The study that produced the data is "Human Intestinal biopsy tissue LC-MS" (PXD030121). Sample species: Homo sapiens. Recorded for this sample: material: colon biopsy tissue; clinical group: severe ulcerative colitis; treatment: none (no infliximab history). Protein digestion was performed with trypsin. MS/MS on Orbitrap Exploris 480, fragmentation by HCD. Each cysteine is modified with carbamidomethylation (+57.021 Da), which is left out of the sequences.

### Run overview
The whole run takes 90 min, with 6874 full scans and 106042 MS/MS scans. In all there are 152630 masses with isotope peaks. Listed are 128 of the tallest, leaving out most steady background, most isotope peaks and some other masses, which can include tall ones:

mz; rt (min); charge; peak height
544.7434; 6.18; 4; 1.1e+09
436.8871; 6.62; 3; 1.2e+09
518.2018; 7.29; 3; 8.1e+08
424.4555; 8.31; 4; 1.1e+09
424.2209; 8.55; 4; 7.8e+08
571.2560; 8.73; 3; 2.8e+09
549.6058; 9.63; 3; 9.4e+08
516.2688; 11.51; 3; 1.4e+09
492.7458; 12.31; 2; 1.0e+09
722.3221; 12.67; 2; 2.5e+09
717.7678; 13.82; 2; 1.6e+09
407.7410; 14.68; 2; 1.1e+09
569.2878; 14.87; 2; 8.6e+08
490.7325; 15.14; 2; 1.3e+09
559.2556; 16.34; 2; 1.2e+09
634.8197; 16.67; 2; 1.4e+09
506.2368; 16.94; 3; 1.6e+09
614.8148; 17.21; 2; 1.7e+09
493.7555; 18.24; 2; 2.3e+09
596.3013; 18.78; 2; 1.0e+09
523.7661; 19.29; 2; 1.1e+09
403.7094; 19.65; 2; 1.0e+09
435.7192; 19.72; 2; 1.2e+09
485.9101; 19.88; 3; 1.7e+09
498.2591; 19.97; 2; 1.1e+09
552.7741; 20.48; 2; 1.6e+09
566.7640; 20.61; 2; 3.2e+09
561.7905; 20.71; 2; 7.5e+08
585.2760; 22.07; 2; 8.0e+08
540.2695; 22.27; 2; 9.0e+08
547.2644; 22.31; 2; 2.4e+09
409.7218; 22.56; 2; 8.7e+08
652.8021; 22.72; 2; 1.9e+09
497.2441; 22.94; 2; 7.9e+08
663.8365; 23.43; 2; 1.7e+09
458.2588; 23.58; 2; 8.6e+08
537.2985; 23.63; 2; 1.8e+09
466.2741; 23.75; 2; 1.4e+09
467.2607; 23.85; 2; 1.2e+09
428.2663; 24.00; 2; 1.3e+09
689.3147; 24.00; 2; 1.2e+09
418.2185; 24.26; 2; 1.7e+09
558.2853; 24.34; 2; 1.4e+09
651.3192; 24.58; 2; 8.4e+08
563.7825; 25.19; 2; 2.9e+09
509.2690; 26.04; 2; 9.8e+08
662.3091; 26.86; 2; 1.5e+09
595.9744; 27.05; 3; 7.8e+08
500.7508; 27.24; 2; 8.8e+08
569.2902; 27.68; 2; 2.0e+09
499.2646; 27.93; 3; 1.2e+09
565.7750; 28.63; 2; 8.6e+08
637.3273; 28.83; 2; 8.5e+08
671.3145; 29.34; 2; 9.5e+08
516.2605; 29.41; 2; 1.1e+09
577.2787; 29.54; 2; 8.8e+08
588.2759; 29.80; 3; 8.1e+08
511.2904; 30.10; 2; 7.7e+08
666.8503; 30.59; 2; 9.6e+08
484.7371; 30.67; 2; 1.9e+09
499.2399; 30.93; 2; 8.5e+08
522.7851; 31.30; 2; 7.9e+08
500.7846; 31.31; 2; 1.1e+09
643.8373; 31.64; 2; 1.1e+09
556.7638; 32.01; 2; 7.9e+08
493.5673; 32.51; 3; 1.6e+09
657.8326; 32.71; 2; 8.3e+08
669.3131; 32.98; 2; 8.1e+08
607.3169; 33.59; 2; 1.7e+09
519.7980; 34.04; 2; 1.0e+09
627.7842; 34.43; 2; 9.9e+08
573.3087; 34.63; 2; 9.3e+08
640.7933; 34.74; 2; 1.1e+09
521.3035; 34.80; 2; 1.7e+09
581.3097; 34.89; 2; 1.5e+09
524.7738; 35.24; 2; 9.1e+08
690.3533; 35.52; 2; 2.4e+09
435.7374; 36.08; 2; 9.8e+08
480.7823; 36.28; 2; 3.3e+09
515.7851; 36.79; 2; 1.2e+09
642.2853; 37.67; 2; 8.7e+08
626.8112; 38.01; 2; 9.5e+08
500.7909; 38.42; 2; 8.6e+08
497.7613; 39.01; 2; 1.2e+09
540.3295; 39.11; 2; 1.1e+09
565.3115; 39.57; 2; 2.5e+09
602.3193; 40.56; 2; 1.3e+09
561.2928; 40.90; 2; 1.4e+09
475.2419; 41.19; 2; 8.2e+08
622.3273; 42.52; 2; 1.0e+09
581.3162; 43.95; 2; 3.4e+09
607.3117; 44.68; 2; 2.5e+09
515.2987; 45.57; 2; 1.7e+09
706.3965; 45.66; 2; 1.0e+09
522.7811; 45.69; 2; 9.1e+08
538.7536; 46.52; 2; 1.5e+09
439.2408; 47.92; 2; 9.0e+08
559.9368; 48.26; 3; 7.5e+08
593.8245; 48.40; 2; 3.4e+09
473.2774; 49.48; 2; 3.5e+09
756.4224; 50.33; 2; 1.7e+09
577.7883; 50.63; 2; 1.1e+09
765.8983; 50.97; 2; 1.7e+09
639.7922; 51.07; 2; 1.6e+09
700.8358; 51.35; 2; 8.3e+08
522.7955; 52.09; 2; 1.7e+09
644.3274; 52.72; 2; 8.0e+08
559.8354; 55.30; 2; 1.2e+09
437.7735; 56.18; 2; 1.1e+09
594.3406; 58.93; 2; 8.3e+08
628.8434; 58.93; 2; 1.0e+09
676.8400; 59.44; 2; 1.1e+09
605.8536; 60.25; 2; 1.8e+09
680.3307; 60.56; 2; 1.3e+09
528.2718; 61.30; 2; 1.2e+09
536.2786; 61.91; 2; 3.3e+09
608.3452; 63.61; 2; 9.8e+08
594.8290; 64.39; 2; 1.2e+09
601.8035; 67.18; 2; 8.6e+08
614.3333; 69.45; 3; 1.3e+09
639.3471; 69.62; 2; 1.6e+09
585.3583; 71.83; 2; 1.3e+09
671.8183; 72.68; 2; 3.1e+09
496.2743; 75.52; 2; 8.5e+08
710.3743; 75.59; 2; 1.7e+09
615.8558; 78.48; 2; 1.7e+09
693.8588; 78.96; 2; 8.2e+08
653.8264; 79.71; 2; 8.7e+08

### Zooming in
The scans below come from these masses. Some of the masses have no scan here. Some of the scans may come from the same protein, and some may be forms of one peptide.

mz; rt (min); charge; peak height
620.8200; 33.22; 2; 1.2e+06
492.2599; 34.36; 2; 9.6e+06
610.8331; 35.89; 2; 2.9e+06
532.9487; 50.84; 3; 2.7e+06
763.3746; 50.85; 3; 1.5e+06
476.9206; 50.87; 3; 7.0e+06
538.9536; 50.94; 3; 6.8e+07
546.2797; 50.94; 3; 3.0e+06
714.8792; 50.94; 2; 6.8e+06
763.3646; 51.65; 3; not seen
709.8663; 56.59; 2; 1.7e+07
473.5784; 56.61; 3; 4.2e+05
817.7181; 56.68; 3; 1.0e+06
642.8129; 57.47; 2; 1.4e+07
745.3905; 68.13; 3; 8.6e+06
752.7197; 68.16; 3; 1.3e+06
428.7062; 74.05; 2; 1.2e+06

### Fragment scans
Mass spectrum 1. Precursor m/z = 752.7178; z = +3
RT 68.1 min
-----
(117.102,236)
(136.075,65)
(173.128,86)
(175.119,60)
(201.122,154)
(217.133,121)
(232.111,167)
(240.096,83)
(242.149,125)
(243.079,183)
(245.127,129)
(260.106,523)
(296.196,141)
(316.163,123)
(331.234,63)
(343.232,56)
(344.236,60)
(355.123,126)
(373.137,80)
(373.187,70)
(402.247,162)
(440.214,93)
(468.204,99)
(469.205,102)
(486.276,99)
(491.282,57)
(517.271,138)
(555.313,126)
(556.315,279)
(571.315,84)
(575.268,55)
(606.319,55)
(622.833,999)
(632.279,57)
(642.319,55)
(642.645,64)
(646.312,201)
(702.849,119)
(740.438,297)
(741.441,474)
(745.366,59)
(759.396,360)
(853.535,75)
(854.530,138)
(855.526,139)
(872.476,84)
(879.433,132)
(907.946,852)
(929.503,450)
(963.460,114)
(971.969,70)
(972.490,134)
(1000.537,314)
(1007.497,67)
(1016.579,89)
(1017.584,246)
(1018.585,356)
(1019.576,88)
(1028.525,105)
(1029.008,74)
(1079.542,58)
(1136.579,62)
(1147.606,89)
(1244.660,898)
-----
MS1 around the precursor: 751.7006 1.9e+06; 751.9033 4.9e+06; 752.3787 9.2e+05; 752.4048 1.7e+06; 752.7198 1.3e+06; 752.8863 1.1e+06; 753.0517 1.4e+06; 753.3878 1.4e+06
Sequence: not identified

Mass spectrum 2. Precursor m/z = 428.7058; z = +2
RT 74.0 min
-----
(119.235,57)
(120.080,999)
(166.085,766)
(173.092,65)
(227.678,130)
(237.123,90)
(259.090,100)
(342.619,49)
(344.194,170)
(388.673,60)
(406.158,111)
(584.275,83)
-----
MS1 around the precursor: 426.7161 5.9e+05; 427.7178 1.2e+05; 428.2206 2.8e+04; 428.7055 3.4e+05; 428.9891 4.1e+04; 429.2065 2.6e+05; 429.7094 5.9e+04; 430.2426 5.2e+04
Sequence: EEFLTAF (strong, 95%)
Annotation: imm(F) = 120.080; y1 = 166.085; internal TA = 173.092; y2 = 237.123; b2 = 259.090; b3 = 406.158

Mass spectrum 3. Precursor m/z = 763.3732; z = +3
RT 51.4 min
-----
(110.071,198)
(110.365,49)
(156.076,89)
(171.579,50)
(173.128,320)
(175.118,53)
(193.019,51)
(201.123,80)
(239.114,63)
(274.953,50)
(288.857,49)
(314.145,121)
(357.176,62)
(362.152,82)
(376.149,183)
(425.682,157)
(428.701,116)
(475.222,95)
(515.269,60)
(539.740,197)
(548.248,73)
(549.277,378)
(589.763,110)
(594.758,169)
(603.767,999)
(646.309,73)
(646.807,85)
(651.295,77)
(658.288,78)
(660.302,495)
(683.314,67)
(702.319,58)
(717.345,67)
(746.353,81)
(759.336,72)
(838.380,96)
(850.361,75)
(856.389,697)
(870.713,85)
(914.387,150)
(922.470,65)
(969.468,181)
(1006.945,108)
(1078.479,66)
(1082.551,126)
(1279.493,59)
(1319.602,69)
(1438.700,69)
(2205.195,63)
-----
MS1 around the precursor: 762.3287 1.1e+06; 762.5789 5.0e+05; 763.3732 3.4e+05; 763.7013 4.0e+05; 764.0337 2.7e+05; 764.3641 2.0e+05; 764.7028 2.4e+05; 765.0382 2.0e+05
Sequence: HTTCNHVVEQLLPTSAWGTH (strong, 90%)
Annotation: imm(H) = 110.071; y1 = 156.076; b2 = 239.114; y3 = 314.145; internal VEQ = 357.176; b6 2+ = 376.149; b7 2+ = 425.682; y8 2+ = 428.701; b8 2+ = 475.222; b9 2+ = 539.740; b10-H2O 2+ = 594.758; b10 2+ = 603.767; b11-H2O 2+ = 651.295; y6 = 658.288; b11 2+ = 660.302; y7 = 759.336; y8-H2O = 838.380; b7 = 850.361; y8 = 856.389; y9 = 969.468; b9 = 1078.479; y10 = 1082.551; b11 = 1319.602; y13 = 1438.700

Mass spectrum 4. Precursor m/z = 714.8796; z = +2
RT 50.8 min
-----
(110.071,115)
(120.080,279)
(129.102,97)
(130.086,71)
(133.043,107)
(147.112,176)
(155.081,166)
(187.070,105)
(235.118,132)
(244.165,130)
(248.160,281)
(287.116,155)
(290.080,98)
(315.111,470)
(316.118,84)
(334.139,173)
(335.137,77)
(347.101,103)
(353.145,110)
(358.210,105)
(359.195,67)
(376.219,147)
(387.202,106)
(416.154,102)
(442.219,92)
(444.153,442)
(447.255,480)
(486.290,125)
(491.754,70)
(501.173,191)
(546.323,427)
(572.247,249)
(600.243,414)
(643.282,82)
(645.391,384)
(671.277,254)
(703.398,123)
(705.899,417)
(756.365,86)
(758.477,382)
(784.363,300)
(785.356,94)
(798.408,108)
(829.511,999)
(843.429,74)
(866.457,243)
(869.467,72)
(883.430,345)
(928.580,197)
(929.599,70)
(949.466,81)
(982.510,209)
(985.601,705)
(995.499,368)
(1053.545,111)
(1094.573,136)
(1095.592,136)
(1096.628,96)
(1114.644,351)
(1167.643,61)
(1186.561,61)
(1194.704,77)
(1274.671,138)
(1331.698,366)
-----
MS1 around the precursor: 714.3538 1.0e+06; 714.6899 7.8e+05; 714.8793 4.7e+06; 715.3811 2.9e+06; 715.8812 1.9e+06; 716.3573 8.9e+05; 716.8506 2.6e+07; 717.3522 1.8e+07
Sequence: PGCEGVALVVAQTK (very strong, 99%)
Annotation: y1-H2O = 129.102; y1-NH3 = 130.086; imm(C(cam)) = 133.043; y1 = 147.112; b2 = 155.081; internal EG = 187.070; y2 = 248.160; a3 = 287.116; internal CE = 290.080; b3 = 315.111; internal GCE = 347.101; y3-H2O = 358.210; y3-NH3 = 359.195; y3 = 376.219; b4 = 444.153; y4 = 447.255; b5 = 501.173; y5 = 546.323; a6 = 572.247; b6 = 600.243; a7 = 643.282; y6 = 645.391; b7 = 671.277; a8 = 756.365; y7 = 758.477; b8 = 784.363; y8 = 829.511; b9 = 883.430; y9 = 928.580; y10 = 985.601; b11 = 1053.545; y11-H2O = 1096.628; y11 = 1114.644; y12 = 1274.671; y13 = 1331.698

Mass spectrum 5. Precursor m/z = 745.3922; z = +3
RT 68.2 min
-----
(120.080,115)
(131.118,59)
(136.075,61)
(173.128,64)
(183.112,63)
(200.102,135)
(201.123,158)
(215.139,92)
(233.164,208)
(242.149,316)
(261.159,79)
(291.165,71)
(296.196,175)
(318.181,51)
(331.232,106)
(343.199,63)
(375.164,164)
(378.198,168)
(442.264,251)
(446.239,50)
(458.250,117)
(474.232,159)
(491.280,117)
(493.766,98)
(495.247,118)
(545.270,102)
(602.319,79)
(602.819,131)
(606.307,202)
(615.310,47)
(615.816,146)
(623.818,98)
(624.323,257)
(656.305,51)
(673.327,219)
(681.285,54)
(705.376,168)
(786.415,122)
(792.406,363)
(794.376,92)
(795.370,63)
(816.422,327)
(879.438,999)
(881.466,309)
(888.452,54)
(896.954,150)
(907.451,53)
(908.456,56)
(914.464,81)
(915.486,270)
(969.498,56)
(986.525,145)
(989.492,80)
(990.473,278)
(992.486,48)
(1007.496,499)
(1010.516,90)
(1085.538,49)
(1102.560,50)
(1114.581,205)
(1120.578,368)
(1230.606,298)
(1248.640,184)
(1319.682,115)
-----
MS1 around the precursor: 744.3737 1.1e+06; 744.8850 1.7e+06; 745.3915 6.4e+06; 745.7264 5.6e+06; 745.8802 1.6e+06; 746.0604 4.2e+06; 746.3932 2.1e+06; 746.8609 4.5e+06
Sequence: VTLQPYNVAQLQSSVDLSGSK (very strong, 99%)
Annotation: imm(Y) = 136.075; a2 = 173.128; b2-H2O = 183.112; internal AQ = 200.102; b2 = 201.123; internal TL = 215.139; internal LQ = 242.149; y3 = 291.165; b3-H2O = 296.196; internal TLQ = 343.199; internal PYN = 375.164; y4 = 378.198; b4 = 442.264; internal PYNV = 474.232; y5 = 491.280; y10-H2O 2+ = 495.247; internal PYNVA = 545.270; y6 = 606.307; y12-H2O 2+ = 615.816; internal PYNVAQ = 673.327; y7 = 705.376; y8 = 792.406; b7 = 816.422; y9 = 879.438; y17 2+ = 896.954; b8 = 915.486; b9-NH3 = 969.498; b9 = 986.525; y10-H2O = 989.492; y10-NH3 = 990.473; y10 = 1007.496; y11-H2O = 1102.560; b10 = 1114.581; y11 = 1120.578; y12 = 1248.640; y13 = 1319.682

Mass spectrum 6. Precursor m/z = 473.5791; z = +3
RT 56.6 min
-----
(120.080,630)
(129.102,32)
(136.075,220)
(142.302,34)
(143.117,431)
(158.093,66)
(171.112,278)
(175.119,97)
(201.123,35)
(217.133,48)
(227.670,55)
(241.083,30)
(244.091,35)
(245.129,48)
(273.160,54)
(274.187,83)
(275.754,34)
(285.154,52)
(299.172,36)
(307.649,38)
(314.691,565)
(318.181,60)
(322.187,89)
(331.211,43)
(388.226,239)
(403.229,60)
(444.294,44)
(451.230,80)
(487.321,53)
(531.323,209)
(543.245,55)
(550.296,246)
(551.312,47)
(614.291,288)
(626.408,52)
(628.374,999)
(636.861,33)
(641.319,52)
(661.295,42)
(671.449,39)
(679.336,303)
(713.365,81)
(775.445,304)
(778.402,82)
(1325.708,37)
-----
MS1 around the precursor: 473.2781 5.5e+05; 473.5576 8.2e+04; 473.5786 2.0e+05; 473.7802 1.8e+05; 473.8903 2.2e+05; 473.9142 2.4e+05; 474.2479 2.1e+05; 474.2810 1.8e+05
Sequence: GLQAGDVVEFEVR (very strong, 99%)
Annotation: imm(F) = 120.080; a2 = 143.117; y1-NH3 = 158.093; b2 = 171.112; y1 = 175.119; internal AGD = 244.091; y2 = 274.187; b3 = 299.172; y3 = 403.229; y4 = 550.296; b7 = 641.319; y5 = 679.336; y6 = 778.402

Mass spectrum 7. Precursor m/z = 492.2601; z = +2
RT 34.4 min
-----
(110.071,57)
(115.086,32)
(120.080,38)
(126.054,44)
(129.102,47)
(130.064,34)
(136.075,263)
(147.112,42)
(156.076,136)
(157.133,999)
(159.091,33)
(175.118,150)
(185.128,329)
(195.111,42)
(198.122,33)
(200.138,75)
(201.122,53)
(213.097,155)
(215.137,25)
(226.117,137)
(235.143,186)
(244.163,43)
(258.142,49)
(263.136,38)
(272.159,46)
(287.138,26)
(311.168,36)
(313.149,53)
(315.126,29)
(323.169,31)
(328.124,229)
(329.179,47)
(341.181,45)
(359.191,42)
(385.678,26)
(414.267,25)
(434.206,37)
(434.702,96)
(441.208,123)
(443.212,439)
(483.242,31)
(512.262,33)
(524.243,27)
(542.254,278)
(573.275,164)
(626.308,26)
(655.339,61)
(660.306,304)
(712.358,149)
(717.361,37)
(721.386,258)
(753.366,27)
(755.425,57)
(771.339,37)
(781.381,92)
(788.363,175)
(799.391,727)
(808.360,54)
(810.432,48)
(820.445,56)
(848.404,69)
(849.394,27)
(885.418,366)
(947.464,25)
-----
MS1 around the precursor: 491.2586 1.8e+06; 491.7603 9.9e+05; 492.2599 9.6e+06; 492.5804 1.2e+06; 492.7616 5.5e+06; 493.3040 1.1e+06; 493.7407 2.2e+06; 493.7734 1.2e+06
Sequence: AISGLTIDGH (very strong, 99%)
Annotation: imm(H) = 110.071; y1 = 156.076; a2 = 157.133; b2 = 185.128; internal IS = 201.122; y2 = 213.097; internal LT = 215.137; a3 = 244.163; internal ISG = 258.142; b3 = 272.159; b4-H2O = 311.168; y3 = 328.124; b4 = 329.179; internal SGLT = 359.191; y4 = 441.208; y5-H2O = 524.243; y5 = 542.254; y6 = 655.339; y7 = 712.358; y8-H2O = 781.381; y8 = 799.391; b9-H2O = 810.432

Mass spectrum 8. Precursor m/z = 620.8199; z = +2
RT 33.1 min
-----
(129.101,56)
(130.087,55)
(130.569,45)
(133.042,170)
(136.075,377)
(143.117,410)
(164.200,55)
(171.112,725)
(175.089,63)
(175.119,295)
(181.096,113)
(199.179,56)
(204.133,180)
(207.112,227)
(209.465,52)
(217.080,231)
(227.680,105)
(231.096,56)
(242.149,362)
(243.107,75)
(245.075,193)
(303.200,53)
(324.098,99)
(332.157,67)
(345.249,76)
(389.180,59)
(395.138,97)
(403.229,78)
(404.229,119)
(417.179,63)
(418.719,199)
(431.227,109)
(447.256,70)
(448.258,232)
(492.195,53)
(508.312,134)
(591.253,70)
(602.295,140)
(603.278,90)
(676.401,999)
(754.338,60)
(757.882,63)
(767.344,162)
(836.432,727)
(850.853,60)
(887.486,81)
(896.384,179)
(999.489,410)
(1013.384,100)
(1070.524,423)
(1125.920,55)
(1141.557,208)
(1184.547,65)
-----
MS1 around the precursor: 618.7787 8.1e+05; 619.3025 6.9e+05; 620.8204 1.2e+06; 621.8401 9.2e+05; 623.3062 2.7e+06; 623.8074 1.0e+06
Sequence: VAAYCPAYVVK (very strong, 99%)
Annotation: y1-H2O = 129.101; y1-NH3 = 130.087; imm(C(cam)) = 133.042; imm(Y) = 136.075; a2 = 143.117; b2 = 171.112; b3 = 242.149; internal YC = 324.098; internal PAY = 332.157; y3 = 345.249; internal AYC = 395.138; y7 2+ = 418.719; internal PAYV = 431.227; y4 = 508.312; y6 = 676.401; y7 = 836.432; b8 = 896.384; y8 = 999.489; y9 = 1070.524; y10 = 1141.557

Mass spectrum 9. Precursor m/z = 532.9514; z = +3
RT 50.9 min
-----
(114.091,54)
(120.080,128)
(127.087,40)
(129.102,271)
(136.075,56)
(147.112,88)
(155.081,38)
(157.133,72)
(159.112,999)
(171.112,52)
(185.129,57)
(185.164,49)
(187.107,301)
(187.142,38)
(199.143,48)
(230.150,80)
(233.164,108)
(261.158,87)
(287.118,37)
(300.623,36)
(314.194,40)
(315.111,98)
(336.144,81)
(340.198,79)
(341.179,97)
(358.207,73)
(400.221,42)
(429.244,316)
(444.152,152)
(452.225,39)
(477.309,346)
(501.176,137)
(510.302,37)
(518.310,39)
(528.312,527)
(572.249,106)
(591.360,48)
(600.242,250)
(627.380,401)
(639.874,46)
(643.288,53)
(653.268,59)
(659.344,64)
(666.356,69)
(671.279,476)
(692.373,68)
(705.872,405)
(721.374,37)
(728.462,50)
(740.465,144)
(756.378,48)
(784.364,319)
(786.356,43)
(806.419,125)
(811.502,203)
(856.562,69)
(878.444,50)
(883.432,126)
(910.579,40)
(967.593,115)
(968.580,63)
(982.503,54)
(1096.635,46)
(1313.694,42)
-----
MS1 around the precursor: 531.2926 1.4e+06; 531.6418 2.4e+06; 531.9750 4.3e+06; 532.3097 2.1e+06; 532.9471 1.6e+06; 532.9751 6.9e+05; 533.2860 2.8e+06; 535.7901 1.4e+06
Sequence: SVPGCEGVALVVAQT(-18.01)K (strong, 90%)
Annotation: internal PG-CO = 127.087; y1-H2O = 129.102; y1 = 147.112; internal PG = 155.081; internal AL-CO = 157.133; a2 = 159.112; internal VA = 171.112; internal AL = 185.129; b2 = 187.107; internal VV = 199.143; y2 = 230.150; y6 2+ = 314.194; internal PGC = 315.111; y3-H2O = 340.198; b4 = 341.179; y3 = 358.207; y4 = 429.244; internal PGCE = 444.152; internal PGCEG = 501.176; y5-H2O = 510.302; y5 = 528.312; internal PGCEGV = 600.242; y6 = 627.380; y14 2+ = 705.872; y7 = 740.465; y8 = 811.502; y9 = 910.579; y10 = 967.593; y11 = 1096.635; y13 = 1313.694

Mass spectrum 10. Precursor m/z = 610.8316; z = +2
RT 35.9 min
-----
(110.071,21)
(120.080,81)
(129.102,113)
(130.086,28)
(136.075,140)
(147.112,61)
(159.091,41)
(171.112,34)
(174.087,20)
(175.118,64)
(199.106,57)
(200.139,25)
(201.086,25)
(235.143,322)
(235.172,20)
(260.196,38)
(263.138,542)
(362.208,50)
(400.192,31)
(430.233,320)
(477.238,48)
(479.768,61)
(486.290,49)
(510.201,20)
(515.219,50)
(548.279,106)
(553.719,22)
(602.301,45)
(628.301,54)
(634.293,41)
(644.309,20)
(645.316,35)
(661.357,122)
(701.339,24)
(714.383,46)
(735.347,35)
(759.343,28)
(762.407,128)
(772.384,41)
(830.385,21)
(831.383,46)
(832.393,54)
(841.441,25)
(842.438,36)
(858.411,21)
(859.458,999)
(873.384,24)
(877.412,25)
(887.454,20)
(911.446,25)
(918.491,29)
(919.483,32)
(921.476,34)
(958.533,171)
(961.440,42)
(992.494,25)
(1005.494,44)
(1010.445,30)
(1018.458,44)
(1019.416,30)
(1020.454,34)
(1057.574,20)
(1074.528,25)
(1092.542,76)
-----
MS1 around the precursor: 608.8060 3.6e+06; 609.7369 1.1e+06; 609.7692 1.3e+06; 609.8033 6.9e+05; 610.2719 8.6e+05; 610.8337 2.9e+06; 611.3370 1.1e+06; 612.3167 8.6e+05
Sequence: YVVPTLASQSR (very strong, 99%)
Annotation: imm(Y) = 136.075; internal PT-CO = 171.112; y1 = 175.118; internal PT = 199.106; a2 = 235.143; b2 = 263.138; b3 = 362.208; y8 2+ = 430.233; y4 = 477.238; y9 2+ = 479.768; y5 = 548.279; y6 = 661.357; y7 = 762.407; y8-H2O = 841.441; y8-NH3 = 842.438; y8 = 859.458; y9 = 958.533

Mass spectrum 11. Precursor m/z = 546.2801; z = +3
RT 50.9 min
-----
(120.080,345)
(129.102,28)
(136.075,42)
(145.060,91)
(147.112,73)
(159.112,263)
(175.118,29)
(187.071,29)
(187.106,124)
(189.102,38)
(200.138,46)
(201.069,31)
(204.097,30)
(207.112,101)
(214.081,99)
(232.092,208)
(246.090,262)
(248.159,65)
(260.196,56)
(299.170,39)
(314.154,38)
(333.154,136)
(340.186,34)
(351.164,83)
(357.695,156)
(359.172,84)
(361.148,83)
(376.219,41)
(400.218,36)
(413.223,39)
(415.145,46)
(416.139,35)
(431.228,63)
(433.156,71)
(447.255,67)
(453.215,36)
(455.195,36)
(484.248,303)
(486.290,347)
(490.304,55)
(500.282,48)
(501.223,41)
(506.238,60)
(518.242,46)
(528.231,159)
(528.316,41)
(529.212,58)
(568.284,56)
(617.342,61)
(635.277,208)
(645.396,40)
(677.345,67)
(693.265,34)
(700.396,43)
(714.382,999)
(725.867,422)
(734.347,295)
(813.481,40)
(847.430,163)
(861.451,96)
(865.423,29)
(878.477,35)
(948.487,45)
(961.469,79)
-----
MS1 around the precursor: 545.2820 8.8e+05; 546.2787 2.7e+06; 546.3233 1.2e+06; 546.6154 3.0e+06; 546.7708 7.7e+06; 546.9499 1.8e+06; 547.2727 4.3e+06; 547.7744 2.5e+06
Sequence: SVPGCEGVALVVAQTK plus a sodium ion in place of a proton (+21.982 Da), site not determined (weak, 40%); else another sequence or form (weak, 60%)
Annotation: y1-H2O = 129.102; y1 = 147.112; a2 = 159.112; b2 = 187.106; y2 = 248.159; y3 = 376.219; y4 = 447.255; y14 3+ = 484.248; y5-H2O = 528.316; y6 = 645.396; y13 2+ = 677.345; y14 2+ = 725.867

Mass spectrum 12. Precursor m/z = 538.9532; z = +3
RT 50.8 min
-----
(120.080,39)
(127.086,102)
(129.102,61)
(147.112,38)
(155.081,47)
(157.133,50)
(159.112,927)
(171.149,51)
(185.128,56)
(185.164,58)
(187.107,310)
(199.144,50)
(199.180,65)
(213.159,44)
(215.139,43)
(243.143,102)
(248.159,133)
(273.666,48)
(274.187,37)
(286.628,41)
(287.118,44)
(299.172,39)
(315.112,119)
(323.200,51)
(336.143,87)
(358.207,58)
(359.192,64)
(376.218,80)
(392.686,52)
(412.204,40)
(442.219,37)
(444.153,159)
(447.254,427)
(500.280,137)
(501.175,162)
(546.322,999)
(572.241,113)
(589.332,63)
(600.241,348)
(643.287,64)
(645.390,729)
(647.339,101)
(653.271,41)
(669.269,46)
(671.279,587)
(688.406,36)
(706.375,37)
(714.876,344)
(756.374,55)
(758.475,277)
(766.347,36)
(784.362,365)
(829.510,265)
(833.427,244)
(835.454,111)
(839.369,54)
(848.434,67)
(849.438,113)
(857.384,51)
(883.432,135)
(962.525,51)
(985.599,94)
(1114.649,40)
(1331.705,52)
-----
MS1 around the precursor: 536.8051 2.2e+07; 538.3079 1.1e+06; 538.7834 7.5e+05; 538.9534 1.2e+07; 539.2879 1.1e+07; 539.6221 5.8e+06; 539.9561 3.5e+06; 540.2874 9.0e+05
Relative to scan 9, the neutral mass is about 18.01 Da heavier. The peaks in common include that scan's b2 and y1. Shifted by that mass: that scan's y2 to 248.159, y3 to 376.218, y4 to 447.254, y5 to 546.322, y6 to 645.390.
Sequence: SVPGCEGVALVVAQTK (very strong, 99%)
Annotation: internal PG-CO = 127.086; y1-H2O = 129.102; y1 = 147.112; internal PG = 155.081; internal AL-CO = 157.133; a2 = 159.112; internal VV-CO = 171.149; internal AL = 185.128; internal LV-CO = 185.164; b2 = 187.107; internal VV = 199.144; internal LV = 213.159; y2 = 248.159; y5 2+ = 273.666; internal VAQ = 299.172; internal PGC = 315.112; y6 2+ = 323.200; y3-H2O = 358.207; y3-NH3 = 359.192; y3 = 376.218; internal PGCE = 444.153; y4 = 447.254; internal PGCEG = 501.175; y5 = 546.322; internal PGCEGV = 600.241; y6 = 645.390; b7-H2O = 669.269; y14 2+ = 714.876; y7 = 758.475; y8 = 829.510; b9-H2O = 839.369; b9 = 857.384; y10 = 985.599; y11 = 1114.649; y13 = 1331.705

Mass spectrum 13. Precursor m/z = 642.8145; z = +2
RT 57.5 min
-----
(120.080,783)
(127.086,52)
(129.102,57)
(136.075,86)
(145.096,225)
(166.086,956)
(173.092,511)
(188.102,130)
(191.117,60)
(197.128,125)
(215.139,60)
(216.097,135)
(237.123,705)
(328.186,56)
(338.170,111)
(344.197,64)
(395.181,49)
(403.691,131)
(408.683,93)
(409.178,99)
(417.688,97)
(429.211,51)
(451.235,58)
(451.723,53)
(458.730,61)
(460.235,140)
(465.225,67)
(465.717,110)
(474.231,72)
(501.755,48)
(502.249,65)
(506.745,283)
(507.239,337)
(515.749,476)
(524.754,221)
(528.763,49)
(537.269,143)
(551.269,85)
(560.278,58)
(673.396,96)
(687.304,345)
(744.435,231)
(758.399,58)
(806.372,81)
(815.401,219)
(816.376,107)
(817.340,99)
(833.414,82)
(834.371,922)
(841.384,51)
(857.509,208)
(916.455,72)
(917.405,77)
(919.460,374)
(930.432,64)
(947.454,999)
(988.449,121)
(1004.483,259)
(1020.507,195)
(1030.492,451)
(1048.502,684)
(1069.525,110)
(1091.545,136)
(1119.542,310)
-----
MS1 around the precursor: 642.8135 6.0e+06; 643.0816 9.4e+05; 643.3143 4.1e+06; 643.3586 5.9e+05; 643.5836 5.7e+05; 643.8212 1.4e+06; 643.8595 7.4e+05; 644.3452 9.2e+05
Relative to scan 2, the neutral mass is about 428.22 Da heavier. The peaks in common include that scan's y1 and y2. Shifted by that mass: that scan's b2 to 687.304 (b6 here), b3 to 834.371 (b7 here).
Sequence: NTGREEFLTAF (very strong, 99%)
Annotation: imm(F) = 120.080; internal TA-CO = 145.096; y1 = 166.086; internal TA = 173.092; a2 = 188.102; internal LT-H2O = 197.128; internal LT = 215.139; b2 = 216.097; y2 = 237.123; y3 = 338.170; b7-H2O 2+ = 408.683; b7-NH3 2+ = 409.178; b7 2+ = 417.688; b8-H2O 2+ = 465.225; b8-NH3 2+ = 465.717; b8 2+ = 474.231; b9-H2O 2+ = 515.749; b9 2+ = 524.754; b10-H2O 2+ = 551.269; b10 2+ = 560.278; b6 = 687.304; a7 = 806.372; b7-NH3 = 817.340; b7 = 834.371; a8 = 919.460; b8-NH3 = 930.432; b8 = 947.454; a9 = 1020.507; b9-H2O = 1030.492; b9 = 1048.502; y9 = 1069.525; a10 = 1091.545; b10 = 1119.542

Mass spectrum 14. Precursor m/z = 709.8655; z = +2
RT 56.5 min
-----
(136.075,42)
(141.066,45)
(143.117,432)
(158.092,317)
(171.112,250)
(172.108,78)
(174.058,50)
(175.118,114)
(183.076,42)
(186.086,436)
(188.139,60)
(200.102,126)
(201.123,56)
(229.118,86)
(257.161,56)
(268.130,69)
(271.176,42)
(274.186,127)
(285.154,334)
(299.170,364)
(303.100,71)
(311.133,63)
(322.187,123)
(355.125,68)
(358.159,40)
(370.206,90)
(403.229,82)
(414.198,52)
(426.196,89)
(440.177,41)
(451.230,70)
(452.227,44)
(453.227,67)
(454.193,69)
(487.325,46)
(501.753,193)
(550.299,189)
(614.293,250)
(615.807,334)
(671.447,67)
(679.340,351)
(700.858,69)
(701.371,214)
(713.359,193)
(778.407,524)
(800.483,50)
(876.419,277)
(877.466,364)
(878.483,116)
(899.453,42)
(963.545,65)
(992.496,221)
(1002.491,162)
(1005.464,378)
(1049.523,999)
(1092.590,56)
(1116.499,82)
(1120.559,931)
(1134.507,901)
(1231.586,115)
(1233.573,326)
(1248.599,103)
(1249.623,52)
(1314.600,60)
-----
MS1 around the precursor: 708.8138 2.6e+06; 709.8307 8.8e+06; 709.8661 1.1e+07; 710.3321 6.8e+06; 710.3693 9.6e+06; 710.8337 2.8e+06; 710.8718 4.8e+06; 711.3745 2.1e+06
Same neutral mass as scan 6, in a different charge state and at about the same time. The peaks in common include that scan's b2, b3, y1, y2, y3, y4, y5 and y6.
Sequence: GLQAGDVVEFEVR (very strong, 99%)
Annotation: a2 = 143.117; y1-NH3 = 158.092; b2 = 171.112; internal QA-CO = 172.108; y1 = 175.118; internal QA = 200.102; internal VE-CO = 201.123; internal VE = 229.118; y2-NH3 = 257.161; a3 = 271.176; y2 = 274.186; b3 = 299.170; b4 = 370.206; y3 = 403.229; y4 = 550.299; y11-H2O 2+ = 615.807; y5 = 679.340; prec-H2O 2+ = 700.858; y6 = 778.407; y8 = 992.496; y9 = 1049.523; y10 = 1120.559; y11-NH3 = 1231.586

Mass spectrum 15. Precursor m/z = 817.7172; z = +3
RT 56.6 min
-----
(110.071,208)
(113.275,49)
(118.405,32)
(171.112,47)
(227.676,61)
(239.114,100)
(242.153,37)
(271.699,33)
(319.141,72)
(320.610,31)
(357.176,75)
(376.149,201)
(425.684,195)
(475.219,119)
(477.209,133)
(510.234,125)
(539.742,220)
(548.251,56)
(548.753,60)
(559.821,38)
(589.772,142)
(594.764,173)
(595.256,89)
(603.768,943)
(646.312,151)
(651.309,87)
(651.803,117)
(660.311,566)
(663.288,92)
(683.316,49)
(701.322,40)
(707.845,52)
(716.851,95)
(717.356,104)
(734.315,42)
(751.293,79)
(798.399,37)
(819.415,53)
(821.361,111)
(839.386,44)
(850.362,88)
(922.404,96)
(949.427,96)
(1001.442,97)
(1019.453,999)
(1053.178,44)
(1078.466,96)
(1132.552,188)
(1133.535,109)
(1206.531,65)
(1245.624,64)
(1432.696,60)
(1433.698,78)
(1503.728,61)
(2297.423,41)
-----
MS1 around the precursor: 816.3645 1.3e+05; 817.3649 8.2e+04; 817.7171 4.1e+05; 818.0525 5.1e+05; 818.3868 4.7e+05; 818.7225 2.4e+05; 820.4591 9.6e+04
Compared with scan 3, the neutral mass is about 163.03 Da heavier. The peaks in common include scan 3's b6 2+, b7, b7 2+, b8 2+, b9, b9 2+, b10 2+ and b11 2+.
Sequence: HTTCNHVVEQLLPTSAWGTHY (very strong, 99%)
Annotation: imm(H) = 110.071; b2 = 239.114; y2 = 319.141; internal VEQ = 357.176; b6 2+ = 376.149; b7 2+ = 425.684; b8 2+ = 475.219; y4 = 477.209; y9 2+ = 510.234; b9 2+ = 539.742; b10-H2O 2+ = 594.764; b10-NH3 2+ = 595.256; b10 2+ = 603.768; b11-H2O 2+ = 651.309; b11-NH3 2+ = 651.803; b11 2+ = 660.311; y5 = 663.288; b12-H2O 2+ = 707.845; b12 2+ = 716.851; b12 2+ iso1 = 717.356; y6 = 734.315; b6 = 751.293; y7 = 821.361; b7 = 850.362; y8 = 922.404; b8 = 949.427; y9-H2O = 1001.442; y9 = 1019.453; b9 = 1078.466; y10 = 1132.552; b10 = 1206.531; y11 = 1245.624; b12 = 1432.696; b12 iso1 = 1433.698

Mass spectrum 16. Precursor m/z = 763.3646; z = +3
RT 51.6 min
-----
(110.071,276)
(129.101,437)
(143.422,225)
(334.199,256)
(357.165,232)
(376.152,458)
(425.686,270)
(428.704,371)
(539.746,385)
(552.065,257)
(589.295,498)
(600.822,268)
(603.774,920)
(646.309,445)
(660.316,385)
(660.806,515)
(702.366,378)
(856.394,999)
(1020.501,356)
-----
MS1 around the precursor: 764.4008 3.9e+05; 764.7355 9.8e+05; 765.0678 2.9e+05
The same precursor as scan 3 and at about the same time. The peaks in common include scan 3's b6 2+, b7 2+, b9 2+, b10 2+, b11 2+, y8 and y8 2+.
Sequence: HTTCNHVVEQLLPTSAWGTH (strong, 90%)
Annotation: imm(H) = 110.071; b6 2+ = 376.152; b7 2+ = 425.686; y8 2+ = 428.704; b9 2+ = 539.746; b10 2+ = 603.774; b11 2+ = 660.316; y8 = 856.394

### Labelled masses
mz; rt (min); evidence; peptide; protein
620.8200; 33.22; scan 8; VAAYCPAYVVK; FCGBP
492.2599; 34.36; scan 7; AISGLTIDGH; FCGBP
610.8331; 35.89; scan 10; YVVPTLASQSR; FCGBP
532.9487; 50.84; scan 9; SVPGCEGVALVVAQT(-18.01)K; FCGBP
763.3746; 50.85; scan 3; HTTCNHVVEQLLPTSAWGTH; FCGBP
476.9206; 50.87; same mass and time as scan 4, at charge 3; PGCEGVALVVAQTK; FCGBP
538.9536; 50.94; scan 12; SVPGCEGVALVVAQTK; FCGBP
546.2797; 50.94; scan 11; SVPGCEGVALVVAQTK + a sodium ion in place of a proton (+21.982 Da) (site open) (only a guess); FCGBP, if the peptide is right
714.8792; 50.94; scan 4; PGCEGVALVVAQTK; FCGBP
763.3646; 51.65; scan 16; HTTCNHVVEQLLPTSAWGTH; FCGBP
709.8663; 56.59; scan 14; GLQAGDVVEFEVR; FCGBP
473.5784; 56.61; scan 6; GLQAGDVVEFEVR; FCGBP
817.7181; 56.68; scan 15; HTTCNHVVEQLLPTSAWGTHY; FCGBP
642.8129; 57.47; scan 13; NTGREEFLTAF; FCGBP
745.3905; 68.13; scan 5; VTLQPYNVAQLQSSVDLSGSK; FCGBP
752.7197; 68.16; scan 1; unknown; -
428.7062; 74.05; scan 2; EEFLTAF; FCGBP

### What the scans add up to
- Scans 2, 3, 4, 5, 6, 7, 8, 9, 10, 12, 13, 14, 15 and 16: 11 peptides of IgGFc-binding protein (FCGBP, Q9Y6R7). These scans cover residues 30-40, 193-213, 232-262, 288-300 and 339-375 of its 5405 residues. Scan 11 may belong here too.